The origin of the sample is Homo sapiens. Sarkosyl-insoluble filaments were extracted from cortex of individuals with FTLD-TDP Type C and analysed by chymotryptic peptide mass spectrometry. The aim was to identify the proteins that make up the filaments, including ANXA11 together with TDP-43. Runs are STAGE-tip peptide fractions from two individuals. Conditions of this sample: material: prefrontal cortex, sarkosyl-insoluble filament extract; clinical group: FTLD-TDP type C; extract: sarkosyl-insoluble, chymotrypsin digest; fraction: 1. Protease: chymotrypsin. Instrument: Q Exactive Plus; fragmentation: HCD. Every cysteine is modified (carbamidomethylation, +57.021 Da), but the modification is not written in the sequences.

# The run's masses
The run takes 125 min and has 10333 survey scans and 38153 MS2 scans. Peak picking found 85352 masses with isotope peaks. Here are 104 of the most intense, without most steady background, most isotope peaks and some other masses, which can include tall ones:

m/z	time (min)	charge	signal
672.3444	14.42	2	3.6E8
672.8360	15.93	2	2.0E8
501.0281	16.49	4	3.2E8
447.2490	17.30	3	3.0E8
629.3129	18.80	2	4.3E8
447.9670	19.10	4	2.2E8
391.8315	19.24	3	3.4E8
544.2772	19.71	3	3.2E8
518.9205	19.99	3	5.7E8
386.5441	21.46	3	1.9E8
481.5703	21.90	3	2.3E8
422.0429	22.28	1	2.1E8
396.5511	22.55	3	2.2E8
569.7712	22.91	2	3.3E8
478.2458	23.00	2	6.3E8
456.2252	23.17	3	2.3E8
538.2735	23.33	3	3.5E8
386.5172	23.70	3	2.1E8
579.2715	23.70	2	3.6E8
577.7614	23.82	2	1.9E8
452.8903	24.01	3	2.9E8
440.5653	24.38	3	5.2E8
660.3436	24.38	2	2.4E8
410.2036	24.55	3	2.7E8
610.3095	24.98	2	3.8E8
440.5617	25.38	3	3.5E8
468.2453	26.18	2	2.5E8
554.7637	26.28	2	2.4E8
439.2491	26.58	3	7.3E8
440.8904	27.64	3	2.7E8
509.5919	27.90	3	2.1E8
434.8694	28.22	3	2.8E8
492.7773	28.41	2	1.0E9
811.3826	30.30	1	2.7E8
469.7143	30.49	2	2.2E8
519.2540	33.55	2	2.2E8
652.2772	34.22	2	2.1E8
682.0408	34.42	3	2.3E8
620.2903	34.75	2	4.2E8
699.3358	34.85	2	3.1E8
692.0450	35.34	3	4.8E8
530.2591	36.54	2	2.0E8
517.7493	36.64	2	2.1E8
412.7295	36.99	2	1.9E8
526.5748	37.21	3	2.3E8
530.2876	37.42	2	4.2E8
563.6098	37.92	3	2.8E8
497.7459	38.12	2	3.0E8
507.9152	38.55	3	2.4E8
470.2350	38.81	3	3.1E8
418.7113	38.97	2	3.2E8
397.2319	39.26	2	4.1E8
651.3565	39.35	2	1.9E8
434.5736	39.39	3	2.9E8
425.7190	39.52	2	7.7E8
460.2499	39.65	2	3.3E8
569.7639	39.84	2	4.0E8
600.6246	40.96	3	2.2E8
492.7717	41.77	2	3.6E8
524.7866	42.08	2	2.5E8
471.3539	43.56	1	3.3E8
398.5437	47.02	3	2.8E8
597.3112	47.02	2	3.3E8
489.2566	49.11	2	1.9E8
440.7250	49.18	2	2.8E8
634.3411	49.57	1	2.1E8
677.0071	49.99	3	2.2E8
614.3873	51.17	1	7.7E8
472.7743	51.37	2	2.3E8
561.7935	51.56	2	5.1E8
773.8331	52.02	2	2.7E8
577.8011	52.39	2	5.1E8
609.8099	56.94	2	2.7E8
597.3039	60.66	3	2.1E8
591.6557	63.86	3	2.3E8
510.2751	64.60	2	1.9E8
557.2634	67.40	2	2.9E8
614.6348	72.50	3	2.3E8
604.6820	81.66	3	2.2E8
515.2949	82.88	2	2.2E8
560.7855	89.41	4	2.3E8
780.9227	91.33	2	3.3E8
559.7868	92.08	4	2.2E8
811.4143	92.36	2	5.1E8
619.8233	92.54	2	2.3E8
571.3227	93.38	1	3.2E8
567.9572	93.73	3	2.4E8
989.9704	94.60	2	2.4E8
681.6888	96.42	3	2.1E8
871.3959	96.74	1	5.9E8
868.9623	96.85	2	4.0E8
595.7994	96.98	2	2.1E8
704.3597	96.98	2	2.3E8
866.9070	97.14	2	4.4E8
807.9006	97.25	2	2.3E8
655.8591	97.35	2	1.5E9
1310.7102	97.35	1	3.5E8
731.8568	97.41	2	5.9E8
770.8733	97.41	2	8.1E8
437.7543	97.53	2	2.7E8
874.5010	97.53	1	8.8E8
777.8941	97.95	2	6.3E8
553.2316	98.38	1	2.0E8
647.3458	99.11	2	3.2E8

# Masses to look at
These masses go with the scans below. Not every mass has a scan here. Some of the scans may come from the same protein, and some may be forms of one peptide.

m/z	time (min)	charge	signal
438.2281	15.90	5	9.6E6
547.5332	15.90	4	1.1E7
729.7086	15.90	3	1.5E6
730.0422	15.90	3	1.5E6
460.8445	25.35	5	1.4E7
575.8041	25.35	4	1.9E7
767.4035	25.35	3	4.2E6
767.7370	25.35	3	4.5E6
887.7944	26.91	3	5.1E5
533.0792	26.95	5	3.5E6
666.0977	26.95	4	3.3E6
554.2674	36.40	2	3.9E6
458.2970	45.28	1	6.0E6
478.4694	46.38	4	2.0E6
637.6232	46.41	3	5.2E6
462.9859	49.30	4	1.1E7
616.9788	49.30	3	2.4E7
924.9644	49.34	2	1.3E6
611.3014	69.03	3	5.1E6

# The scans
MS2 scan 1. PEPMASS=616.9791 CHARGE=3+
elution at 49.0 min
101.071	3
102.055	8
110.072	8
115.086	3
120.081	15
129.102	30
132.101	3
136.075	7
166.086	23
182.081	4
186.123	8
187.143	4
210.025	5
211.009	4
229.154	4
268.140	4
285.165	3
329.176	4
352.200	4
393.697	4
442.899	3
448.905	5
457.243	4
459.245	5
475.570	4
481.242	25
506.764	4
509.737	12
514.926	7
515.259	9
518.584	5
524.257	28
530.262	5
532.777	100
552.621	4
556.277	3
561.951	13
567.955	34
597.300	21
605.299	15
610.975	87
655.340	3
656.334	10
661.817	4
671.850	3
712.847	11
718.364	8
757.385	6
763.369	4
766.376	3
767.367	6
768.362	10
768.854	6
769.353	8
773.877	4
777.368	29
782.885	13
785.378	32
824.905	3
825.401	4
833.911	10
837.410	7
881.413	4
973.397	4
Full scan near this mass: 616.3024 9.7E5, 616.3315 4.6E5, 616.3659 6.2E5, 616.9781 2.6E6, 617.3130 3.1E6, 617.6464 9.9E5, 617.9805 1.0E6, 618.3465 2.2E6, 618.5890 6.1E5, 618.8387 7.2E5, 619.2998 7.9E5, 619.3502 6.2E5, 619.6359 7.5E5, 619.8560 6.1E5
Rank 1: QRELEEARASRDEIF [very strong, 99%]
From: Myosin-10 (MYH10, P35580)
Interpreted peaks: a1 (101.071), imm E (102.055), imm F (120.081), y1 (166.086), b2-NH3 (268.140), b2 (285.165), b8++ (506.764), y9-NH3++ (524.257), y9++ (532.777), y10++ (597.300), p-H2O+++ (610.975), b11-NH3++ (655.340), b5 (656.334), y11++ (661.817), b12-NH3++ (712.847), y12++ (718.364), a6 (757.385), y6 (766.376), b6-H2O (767.367), b6-NH3 (768.362), y13-H2O++ (773.877), b13-NH3++ (777.368), y13++ (782.885), b6 (785.378), b14-NH3++ (833.911), y7 (837.410)

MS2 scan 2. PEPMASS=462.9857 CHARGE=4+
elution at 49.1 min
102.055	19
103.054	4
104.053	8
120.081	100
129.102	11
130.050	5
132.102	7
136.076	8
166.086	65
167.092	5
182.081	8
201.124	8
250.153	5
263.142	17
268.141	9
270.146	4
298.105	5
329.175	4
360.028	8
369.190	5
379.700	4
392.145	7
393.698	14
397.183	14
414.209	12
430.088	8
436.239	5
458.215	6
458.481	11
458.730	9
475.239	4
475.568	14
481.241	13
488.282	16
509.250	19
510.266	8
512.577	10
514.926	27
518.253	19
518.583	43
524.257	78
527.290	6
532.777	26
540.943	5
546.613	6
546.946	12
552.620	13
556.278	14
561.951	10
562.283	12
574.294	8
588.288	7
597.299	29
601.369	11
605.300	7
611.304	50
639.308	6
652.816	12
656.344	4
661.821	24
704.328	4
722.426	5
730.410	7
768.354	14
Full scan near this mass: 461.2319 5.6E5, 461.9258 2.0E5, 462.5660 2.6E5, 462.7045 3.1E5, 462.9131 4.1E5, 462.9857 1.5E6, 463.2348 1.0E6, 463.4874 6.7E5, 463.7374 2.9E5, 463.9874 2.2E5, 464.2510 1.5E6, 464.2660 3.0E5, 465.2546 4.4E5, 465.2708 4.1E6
The same neutral mass as scan 1, at another charge and at about the same time. The peaks in common include scan 1's y1, y9++, y10++ and y11++.
Rank 1: QRELEEARASRDEIF [very strong, 99%]
From: Myosin-10 (MYH10, P35580)
Interpreted peaks: imm E (102.055), imm F (120.081), y1 (166.086), y1 13C (167.092), b2-NH3 (268.141), b3-NH3 (397.183), b3 (414.209), p-H2O++++ (458.481), p-NH3++++ (458.730), b12+++ (481.241), b4-NH3 (510.266), b13+++ (524.257), b4 (527.290), y9++ (532.777), b14+++ (561.951), b14+++ 13C (562.283), y14+++ (574.294), y10-H2O++ (588.288), y10++ (597.299), b5-NH3 (639.308), y11-H2O++ (652.816), y11++ (661.821), b6-NH3 (768.354)

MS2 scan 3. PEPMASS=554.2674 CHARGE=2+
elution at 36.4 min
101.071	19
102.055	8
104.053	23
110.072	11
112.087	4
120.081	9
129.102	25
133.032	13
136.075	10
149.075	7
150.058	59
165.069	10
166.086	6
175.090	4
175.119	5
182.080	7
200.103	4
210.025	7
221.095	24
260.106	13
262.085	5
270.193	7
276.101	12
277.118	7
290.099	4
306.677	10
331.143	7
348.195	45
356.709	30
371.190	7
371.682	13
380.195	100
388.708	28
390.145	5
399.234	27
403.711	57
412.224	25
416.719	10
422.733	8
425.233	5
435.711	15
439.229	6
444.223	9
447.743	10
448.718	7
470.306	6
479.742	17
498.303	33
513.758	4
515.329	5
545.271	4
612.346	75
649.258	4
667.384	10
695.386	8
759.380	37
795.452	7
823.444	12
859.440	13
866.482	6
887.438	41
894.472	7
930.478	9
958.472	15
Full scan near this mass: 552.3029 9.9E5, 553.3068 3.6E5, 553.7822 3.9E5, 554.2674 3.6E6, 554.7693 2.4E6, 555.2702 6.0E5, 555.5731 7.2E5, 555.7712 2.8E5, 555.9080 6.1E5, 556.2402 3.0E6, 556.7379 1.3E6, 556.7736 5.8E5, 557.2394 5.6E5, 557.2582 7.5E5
Rank 1: RLEVNM(ox)QAM [very strong, 99%]
From: Myosin-10 (MYH10, P35580)
Interpreted peaks: imm Q (101.071), imm E (102.055), imm M (104.053), imm R-NH3 (112.087), y1 (150.058), int QA (200.103), y2 (221.095), int NM(ox) (262.085), b2 (270.193), int M(ox)Q (276.101), b5++ (306.677), y3-H2O (331.143), b6-H2O++ (371.190), b6-NH3++ (371.682), b6++ (380.195), int NM(ox)Q (390.145), b3 (399.234), b7-NH3++ (435.711), b7++ (444.223), a4 (470.306), b8++ (479.742), b4 (498.303), b5 (612.346), b6-CH4SO (695.386), b6 (759.380), b7-CH4SO (823.444), a7 (859.440), b7 (887.438), a8 (930.478), b8 (958.472)

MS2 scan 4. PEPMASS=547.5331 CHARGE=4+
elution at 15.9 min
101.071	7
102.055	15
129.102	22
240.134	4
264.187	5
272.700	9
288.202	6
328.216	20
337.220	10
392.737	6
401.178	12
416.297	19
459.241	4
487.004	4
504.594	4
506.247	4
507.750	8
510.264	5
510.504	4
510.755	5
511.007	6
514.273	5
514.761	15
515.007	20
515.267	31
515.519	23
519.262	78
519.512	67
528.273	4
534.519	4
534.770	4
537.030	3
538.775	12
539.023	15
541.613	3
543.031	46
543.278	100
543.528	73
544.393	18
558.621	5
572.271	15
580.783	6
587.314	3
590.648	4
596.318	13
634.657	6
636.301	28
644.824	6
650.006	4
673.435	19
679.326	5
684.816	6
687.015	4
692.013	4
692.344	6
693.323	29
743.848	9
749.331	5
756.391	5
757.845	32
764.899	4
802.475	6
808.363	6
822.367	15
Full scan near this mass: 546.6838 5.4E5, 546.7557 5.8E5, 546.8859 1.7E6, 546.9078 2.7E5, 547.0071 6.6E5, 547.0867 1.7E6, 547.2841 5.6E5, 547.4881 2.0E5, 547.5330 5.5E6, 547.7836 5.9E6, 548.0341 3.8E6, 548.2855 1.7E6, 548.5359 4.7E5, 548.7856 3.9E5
Rank 1: ERDLQTRDEQNEEKKRL [very strong, 99%]
From: Myosin-10 (MYH10, P35580)
Interpreted peaks: imm Q (101.071), a1 (102.055), y4-NH3++ (264.187), y4++ (272.700), y2 (288.202), y5-H2O++ (328.216), y5++ (337.220), y6-H2O++ (392.737), b3 (401.178), y3 (416.297), b8++ (507.750), y8-NH3++ (514.273), p-H2O++++ (543.031), p-NH3++++ (543.278), p-NH3++++ 13C (543.528), y4 (544.393), y13+++ (558.621), b9++ (572.271), y9++ (587.314), y14+++ (596.318), y15+++ (634.657), b10++ (636.301), y10++ (644.824), y5 (673.435), b11-NH3++ (684.816), b11++ (693.323), b12-NH3++ (749.331), b12++ (757.845), y6 (802.475), b13++ (822.367)

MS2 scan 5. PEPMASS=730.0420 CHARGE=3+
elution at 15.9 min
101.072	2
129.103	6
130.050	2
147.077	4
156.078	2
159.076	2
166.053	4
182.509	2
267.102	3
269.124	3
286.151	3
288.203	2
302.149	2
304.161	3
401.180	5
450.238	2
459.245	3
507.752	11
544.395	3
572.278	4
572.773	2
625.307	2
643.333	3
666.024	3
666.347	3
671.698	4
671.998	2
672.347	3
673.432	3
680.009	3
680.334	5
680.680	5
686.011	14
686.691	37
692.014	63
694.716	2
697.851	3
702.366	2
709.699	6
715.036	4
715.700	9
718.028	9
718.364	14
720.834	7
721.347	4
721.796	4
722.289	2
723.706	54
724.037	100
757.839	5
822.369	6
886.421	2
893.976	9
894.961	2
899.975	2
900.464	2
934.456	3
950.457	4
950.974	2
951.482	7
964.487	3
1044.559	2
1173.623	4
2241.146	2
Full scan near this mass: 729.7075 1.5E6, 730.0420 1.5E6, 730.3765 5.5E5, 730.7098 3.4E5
Rank 1: ERDLQTRDEQNEEKKRL isolated at M+1 [very strong, 99%]
From: Myosin-10 (MYH10, P35580)
Interpreted peaks: imm Q (101.072), b2-NH3 (269.124), b2 (286.151), y2 (288.203), b3 (401.180), b7++ (450.238), b8++ (507.752), y4 (544.395), b9++ (572.278), y5 (673.432), y16+++ (686.691), p-H2O+++ (723.706), p-NH3+++ (724.037), b12++ (757.839), b13++ (822.369), b14++ (886.421), y14++ (893.976), b15++ (950.457), y15++ (951.482), y8 (1044.559), y9 (1173.623)

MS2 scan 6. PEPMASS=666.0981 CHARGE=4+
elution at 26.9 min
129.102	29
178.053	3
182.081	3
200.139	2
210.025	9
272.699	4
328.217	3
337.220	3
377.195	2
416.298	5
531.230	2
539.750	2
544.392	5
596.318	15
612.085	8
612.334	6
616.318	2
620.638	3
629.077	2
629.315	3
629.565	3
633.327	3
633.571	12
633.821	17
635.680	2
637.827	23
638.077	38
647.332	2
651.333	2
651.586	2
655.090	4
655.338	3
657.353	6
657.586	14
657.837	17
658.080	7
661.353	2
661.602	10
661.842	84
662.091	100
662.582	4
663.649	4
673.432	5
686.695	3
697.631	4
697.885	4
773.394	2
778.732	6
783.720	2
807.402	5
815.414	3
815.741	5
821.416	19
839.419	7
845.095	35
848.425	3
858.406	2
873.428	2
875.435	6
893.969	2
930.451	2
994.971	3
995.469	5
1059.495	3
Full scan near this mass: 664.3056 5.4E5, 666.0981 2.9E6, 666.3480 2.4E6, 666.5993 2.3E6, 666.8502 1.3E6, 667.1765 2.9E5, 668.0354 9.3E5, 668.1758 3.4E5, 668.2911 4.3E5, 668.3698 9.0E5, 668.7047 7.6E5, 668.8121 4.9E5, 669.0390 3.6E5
Against scan 4, the neutral mass is about 474.26 Da heavier. The peaks in common include scan 4's y3, y4, y4++, y5, y5++ and y14+++. Shifted by that mass, divided by the ion's charge: that scan's b3 to 875.435 (b7 here), b10++ to 873.428 (b14++ here), b11++ to 930.451 (b15++ here), b12++ to 994.971 (b16++ here), b13++ to 1059.495 (b17++ here).
Rank 1: KAQFERDLQTRDEQNEEKKRL [very strong, 99%]
From: Myosin-10 (MYH10, P35580)
Interpreted peaks: b2 (200.139), y4++ (272.699), y5-H2O++ (328.217), y5++ (337.220), y3 (416.298), y4 (544.392), y14+++ (596.318), b15+++ (620.638), p-NH3++++ (661.842), p-NH3++++ 13C (662.091), b16+++ (663.649), y5 (673.432), y16+++ (686.695), y12++ (773.394), y18+++ (778.732), y19+++ (821.416), y20+++ (845.095), b7-NH3 (858.406), b14++ (873.428), b7 (875.435), y14++ (893.969), b15++ (930.451), b16++ (994.971), b16++ 13C (995.469), b17++ (1059.495)

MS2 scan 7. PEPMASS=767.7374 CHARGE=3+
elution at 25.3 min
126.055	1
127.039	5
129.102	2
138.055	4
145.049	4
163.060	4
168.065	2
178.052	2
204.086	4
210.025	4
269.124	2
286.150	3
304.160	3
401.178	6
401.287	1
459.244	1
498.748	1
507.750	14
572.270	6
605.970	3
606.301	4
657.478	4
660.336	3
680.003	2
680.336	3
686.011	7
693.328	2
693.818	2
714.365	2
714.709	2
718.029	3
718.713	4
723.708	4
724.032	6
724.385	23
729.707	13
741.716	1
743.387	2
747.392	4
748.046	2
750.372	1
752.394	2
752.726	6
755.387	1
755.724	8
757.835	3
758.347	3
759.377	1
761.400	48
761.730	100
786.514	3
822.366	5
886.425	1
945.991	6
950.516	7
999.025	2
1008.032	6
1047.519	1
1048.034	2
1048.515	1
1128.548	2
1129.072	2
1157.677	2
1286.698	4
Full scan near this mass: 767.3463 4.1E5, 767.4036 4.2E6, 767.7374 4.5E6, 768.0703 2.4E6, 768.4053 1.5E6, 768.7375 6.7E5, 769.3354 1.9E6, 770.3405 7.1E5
Rank 1: ERDLQTRDEQNEEKKRLL isolated at M+1 [very strong, 99%]
From: Myosin-10 (MYH10, P35580)
Interpreted peaks: b2-NH3 (269.124), b2 (286.150), b3 (401.178), y3 (401.287), b8-H2O++ (498.748), b8++ (507.750), b9++ (572.270), y5 (657.478), b11++ (693.328), y17+++ (724.385), b12++ (757.835), p-H2O+++ (761.400), p-NH3+++ (761.730), y6 (786.514), b13++ (822.366), b14++ (886.425), y15++ (950.516), y16-H2O++ (999.025), y16++ (1008.032), y9 (1157.677), y10 (1286.698)

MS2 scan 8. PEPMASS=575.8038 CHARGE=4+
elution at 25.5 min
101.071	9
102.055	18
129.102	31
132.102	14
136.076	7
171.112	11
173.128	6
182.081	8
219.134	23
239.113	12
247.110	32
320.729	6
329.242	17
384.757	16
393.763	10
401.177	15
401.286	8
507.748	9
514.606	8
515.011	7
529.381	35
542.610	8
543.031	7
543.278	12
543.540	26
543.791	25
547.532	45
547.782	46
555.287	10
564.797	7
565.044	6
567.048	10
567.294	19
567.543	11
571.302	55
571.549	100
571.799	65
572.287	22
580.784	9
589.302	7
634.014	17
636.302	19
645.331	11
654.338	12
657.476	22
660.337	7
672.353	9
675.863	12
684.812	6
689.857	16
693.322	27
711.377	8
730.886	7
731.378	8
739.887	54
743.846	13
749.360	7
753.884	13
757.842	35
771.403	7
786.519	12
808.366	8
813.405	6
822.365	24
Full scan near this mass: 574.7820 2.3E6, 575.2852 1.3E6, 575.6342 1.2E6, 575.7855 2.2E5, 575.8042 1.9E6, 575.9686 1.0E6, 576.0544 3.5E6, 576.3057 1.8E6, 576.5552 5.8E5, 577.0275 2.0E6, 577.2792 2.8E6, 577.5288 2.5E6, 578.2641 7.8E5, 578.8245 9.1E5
Relative to scan 4, this peptide measures about 113.08 Da heavier. Shared peaks include scan 4's b3, b8++, b10++, b11++, b12++ and b13++. Moved by the same mass, divided by the ion's charge: scan 4's y2 to 401.286 (y3 here), y3 to 529.381 (y4 here), y4 to 657.476 (y5 here), y4++ to 329.242 (y5++ here), y5 to 786.519 (y6 here).
Rank 1: ERDLQTRDEQNEEKKRLL [very strong, 99%]
From: Myosin-10 (MYH10, P35580)
Interpreted peaks: imm Q (101.071), a1 (102.055), y1 (132.102), y5-NH3++ (320.729), y5++ (329.242), y6-H2O++ (384.757), y6++ (393.763), b3 (401.177), y3 (401.286), b8++ (507.748), y4 (529.381), y17++++ (543.540), y17++++ 13C (543.791), p-H2O++++ (571.302), p-NH3++++ (571.549), p-NH3++++ 13C (571.799), y15+++ (634.014), b10++ (636.302), y5 (657.476), y16+++ (672.353), b11-NH3++ (684.812), b11++ (693.322), b12++ (757.842), y6 (786.519), b13++ (822.365)

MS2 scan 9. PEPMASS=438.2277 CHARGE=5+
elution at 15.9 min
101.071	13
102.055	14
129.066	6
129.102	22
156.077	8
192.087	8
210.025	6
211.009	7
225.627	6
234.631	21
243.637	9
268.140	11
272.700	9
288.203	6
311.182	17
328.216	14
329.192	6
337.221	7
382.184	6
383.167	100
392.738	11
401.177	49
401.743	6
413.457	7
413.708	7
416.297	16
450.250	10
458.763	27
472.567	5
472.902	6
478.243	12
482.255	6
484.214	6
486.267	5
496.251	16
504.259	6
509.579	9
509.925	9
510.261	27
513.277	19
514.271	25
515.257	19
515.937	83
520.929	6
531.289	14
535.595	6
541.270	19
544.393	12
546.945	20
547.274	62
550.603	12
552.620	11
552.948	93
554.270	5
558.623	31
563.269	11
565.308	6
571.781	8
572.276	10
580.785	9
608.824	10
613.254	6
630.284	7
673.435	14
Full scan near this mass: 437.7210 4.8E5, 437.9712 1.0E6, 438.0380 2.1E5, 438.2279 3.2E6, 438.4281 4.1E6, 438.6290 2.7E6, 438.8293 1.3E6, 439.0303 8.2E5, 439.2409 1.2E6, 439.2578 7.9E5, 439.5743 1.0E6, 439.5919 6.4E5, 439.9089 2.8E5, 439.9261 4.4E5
Same neutral mass as scan 4, at another charge and at about the same time. The peaks in common include that scan's b9++, y2, y3, y4, y4++, y5, y5++ and y13+++.
Rank 1: ERDLQTRDEQNEEKKRL [very strong, 99%]
From: Myosin-10 (MYH10, P35580)
Interpreted peaks: imm Q (101.071), a1 (102.055), b3-H2O++ (192.087), b2-H2O (268.140), y4++ (272.700), y2 (288.203), y5-H2O++ (328.216), y5++ (337.221), b3-H2O (383.167), y6-H2O++ (392.738), b3 (401.177), y6++ (401.743), y3 (416.297), y7-NH3++ (450.250), y7++ (458.763), y11+++ (482.255), b4-H2O (496.251), int RDLQ (513.277), y12+++ (515.937), y4 (544.393), y13+++ (558.623), b9-H2O++ (563.269), b9++ (572.276), y5 (673.435)

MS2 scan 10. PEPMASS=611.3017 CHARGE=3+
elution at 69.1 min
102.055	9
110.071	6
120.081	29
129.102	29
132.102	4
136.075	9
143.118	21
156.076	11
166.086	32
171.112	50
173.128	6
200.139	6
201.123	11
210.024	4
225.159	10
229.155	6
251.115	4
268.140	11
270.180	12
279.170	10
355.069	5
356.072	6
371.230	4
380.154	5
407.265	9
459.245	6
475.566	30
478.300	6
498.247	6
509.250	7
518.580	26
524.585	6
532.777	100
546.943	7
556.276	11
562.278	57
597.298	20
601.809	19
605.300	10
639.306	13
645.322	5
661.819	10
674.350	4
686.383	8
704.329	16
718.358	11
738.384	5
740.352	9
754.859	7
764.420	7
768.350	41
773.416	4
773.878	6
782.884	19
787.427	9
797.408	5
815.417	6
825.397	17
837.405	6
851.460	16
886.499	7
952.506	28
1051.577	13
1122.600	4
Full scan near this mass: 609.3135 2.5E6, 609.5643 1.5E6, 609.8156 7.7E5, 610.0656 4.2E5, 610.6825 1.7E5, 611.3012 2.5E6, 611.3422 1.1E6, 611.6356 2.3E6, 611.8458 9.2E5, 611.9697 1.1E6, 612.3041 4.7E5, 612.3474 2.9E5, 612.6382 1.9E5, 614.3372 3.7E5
Relative to scan 2, the neutral mass is about 17.03 Da lighter. The peaks in common include scan 2's y1, y9++, y10++ and y11++.
Rank 1: (pyro)-QRELEEARASRDEIF [very strong, 99%]
From: Myosin-10 (MYH10, P35580)
Interpreted peaks: imm E (102.055), imm F (120.081), y1 (166.086), b2-NH3 (251.115), b2 (268.140), y2 (279.170), b3-NH3 (380.154), b8++ (498.247), y9++ (532.777), y10++ (597.298), p-H2O+++ (605.300), b5 (639.306), y11++ (661.819), b12-NH3++ (704.329), y12++ (718.358), a6 (740.352), b6 (768.350), y13-H2O++ (773.878), y13++ (782.884), b14-NH3++ (825.397), y7 (837.405)
Likely co-fragmented peptide: VAVTSTNAAKIF [z=2] - b2 (171.112), b3 (270.180), b4 (371.230), y3 (407.265), y4 (478.300), y8 (851.460), y9 (952.506), y10 (1051.577)

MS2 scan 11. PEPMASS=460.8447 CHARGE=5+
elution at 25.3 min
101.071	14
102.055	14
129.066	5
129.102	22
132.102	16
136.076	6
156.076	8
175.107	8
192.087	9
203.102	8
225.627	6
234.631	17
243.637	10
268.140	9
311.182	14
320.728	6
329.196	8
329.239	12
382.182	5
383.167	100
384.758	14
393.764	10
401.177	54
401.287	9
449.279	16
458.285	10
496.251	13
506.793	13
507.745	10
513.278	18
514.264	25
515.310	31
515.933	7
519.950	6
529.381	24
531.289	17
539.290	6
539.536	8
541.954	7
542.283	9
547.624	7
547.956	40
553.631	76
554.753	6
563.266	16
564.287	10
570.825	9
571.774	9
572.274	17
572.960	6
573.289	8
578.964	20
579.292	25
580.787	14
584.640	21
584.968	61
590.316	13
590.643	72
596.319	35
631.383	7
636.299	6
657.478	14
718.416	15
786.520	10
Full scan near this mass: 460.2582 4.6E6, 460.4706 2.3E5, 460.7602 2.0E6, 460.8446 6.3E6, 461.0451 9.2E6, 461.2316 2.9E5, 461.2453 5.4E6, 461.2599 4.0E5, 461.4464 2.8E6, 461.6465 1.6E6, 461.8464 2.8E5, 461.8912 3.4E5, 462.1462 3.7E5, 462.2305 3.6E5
Same neutral mass as scan 8, in a different charge state and at about the same time. The peaks in common include that scan's b10++, y1, y3, y4, y5, y5++, y6 and y6++.
Rank 1: ERDLQTRDEQNEEKKRLL [very strong, 99%]
From: Myosin-10 (MYH10, P35580)
Interpreted peaks: imm Q (101.071), a1 (102.055), y1 (132.102), b3-H2O++ (192.087), b2-H2O (268.140), y5-NH3++ (320.728), y5++ (329.239), b3-H2O (383.167), y6-H2O++ (384.758), y6++ (393.764), b3 (401.177), y3 (401.287), y7-H2O++ (449.279), y7++ (458.285), b4-H2O (496.251), y8-NH3++ (506.793), int RDLQ (513.278), b4 (514.264), y8++ (515.310), y12+++ (519.950), y4 (529.381), y13+++ (553.631), b9-H2O++ (563.266), y9-NH3++ (570.825), b9++ (572.274), y14+++ (596.319), b10++ (636.299), y5 (657.478), y6 (786.520)

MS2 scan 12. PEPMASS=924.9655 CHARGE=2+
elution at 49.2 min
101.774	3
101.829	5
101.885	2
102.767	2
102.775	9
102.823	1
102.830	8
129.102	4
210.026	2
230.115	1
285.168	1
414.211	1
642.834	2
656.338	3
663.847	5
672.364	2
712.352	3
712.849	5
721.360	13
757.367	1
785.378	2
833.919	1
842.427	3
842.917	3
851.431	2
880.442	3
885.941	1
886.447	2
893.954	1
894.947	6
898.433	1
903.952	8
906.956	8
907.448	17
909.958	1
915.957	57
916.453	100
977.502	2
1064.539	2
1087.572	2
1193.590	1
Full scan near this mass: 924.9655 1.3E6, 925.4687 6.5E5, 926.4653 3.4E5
The same neutral mass as scan 1, at another charge and at about the same time. Shared peaks include that scan's b2, b5 and b6.
Rank 1: QRELEEARASRDEIF [very strong, 99%]
From: Myosin-10 (MYH10, P35580)
Interpreted peaks: b2 (285.168), b3 (414.211), b5 (656.338), b11++ (663.847), b12-H2O++ (712.352), b12-NH3++ (712.849), b12++ (721.360), b6 (785.378), b14-NH3++ (833.919), b14++ (842.427), p-H2O++ (915.957), p-NH3++ (916.453), y9 (1064.539), y10 (1193.590)

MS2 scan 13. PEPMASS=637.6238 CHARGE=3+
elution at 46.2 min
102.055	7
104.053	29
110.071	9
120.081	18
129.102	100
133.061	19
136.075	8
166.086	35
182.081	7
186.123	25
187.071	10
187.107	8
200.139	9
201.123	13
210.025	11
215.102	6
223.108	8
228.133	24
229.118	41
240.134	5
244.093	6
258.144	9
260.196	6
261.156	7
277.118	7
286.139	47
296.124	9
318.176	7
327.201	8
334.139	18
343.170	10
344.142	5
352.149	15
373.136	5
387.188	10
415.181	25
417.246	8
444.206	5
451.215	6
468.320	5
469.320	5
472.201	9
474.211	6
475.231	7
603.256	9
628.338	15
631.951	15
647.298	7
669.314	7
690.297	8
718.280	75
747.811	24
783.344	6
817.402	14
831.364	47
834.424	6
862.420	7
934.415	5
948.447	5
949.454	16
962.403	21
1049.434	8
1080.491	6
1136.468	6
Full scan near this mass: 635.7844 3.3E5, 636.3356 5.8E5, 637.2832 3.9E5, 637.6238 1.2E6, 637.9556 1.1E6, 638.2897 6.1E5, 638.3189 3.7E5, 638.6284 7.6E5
Rank 1: RADMEDLMSSKDDVGKN [very strong, 99%]
From: Myosin-10 (MYH10, P35580)
Interpreted peaks: imm E (102.055), imm M (104.053), y1 (133.061), y2 (261.156), y3 (318.176), b3 (343.170), y4 (417.246), b4 (474.211), y9++ (475.231), b5 (603.256), p-NH3+++ (631.951), y6 (647.298), b12++ (690.297), b6 (718.280), b13++ (747.811), b7 (831.364), y8 (862.420), a8 (934.415), y9 (949.454), b8 (962.403), b9 (1049.434), y10 (1080.491), b10 (1136.468)

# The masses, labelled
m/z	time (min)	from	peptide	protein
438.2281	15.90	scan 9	ERDLQTRDEQNEEKKRL	MYH10
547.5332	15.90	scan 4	ERDLQTRDEQNEEKKRL	MYH10
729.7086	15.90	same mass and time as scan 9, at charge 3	ERDLQTRDEQNEEKKRL	MYH10
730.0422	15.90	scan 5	ERDLQTRDEQNEEKKRL isolated at M+1	MYH10
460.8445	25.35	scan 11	ERDLQTRDEQNEEKKRLL	MYH10
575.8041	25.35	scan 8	ERDLQTRDEQNEEKKRLL	MYH10
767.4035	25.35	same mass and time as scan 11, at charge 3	ERDLQTRDEQNEEKKRLL	MYH10
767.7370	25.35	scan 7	ERDLQTRDEQNEEKKRLL isolated at M+1	MYH10
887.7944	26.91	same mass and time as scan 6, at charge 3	KAQFERDLQTRDEQNEEKKRL	MYH10
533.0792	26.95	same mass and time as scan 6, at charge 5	KAQFERDLQTRDEQNEEKKRL	MYH10
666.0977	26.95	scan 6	KAQFERDLQTRDEQNEEKKRL	MYH10
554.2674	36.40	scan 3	RLEVNM(ox)QAM	MYH10
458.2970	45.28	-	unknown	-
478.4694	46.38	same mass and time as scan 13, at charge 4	RADMEDLMSSKDDVGKN	MYH10
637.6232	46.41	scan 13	RADMEDLMSSKDDVGKN	MYH10
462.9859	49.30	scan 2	QRELEEARASRDEIF	MYH10
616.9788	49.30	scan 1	QRELEEARASRDEIF	MYH10
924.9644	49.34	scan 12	QRELEEARASRDEIF	MYH10
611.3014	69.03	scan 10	(pyro)-QRELEEARASRDEIF	MYH10

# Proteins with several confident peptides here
- Scans 1, 2, 3, 4, 5, 6, 7, 8, 9, 10, 11, 12 and 13: 6 peptides of Myosin-10 (MYH10, P35580). These scans cover residues 1510-1526, 1564-1594 and 1658-1672 of its 1976 residues.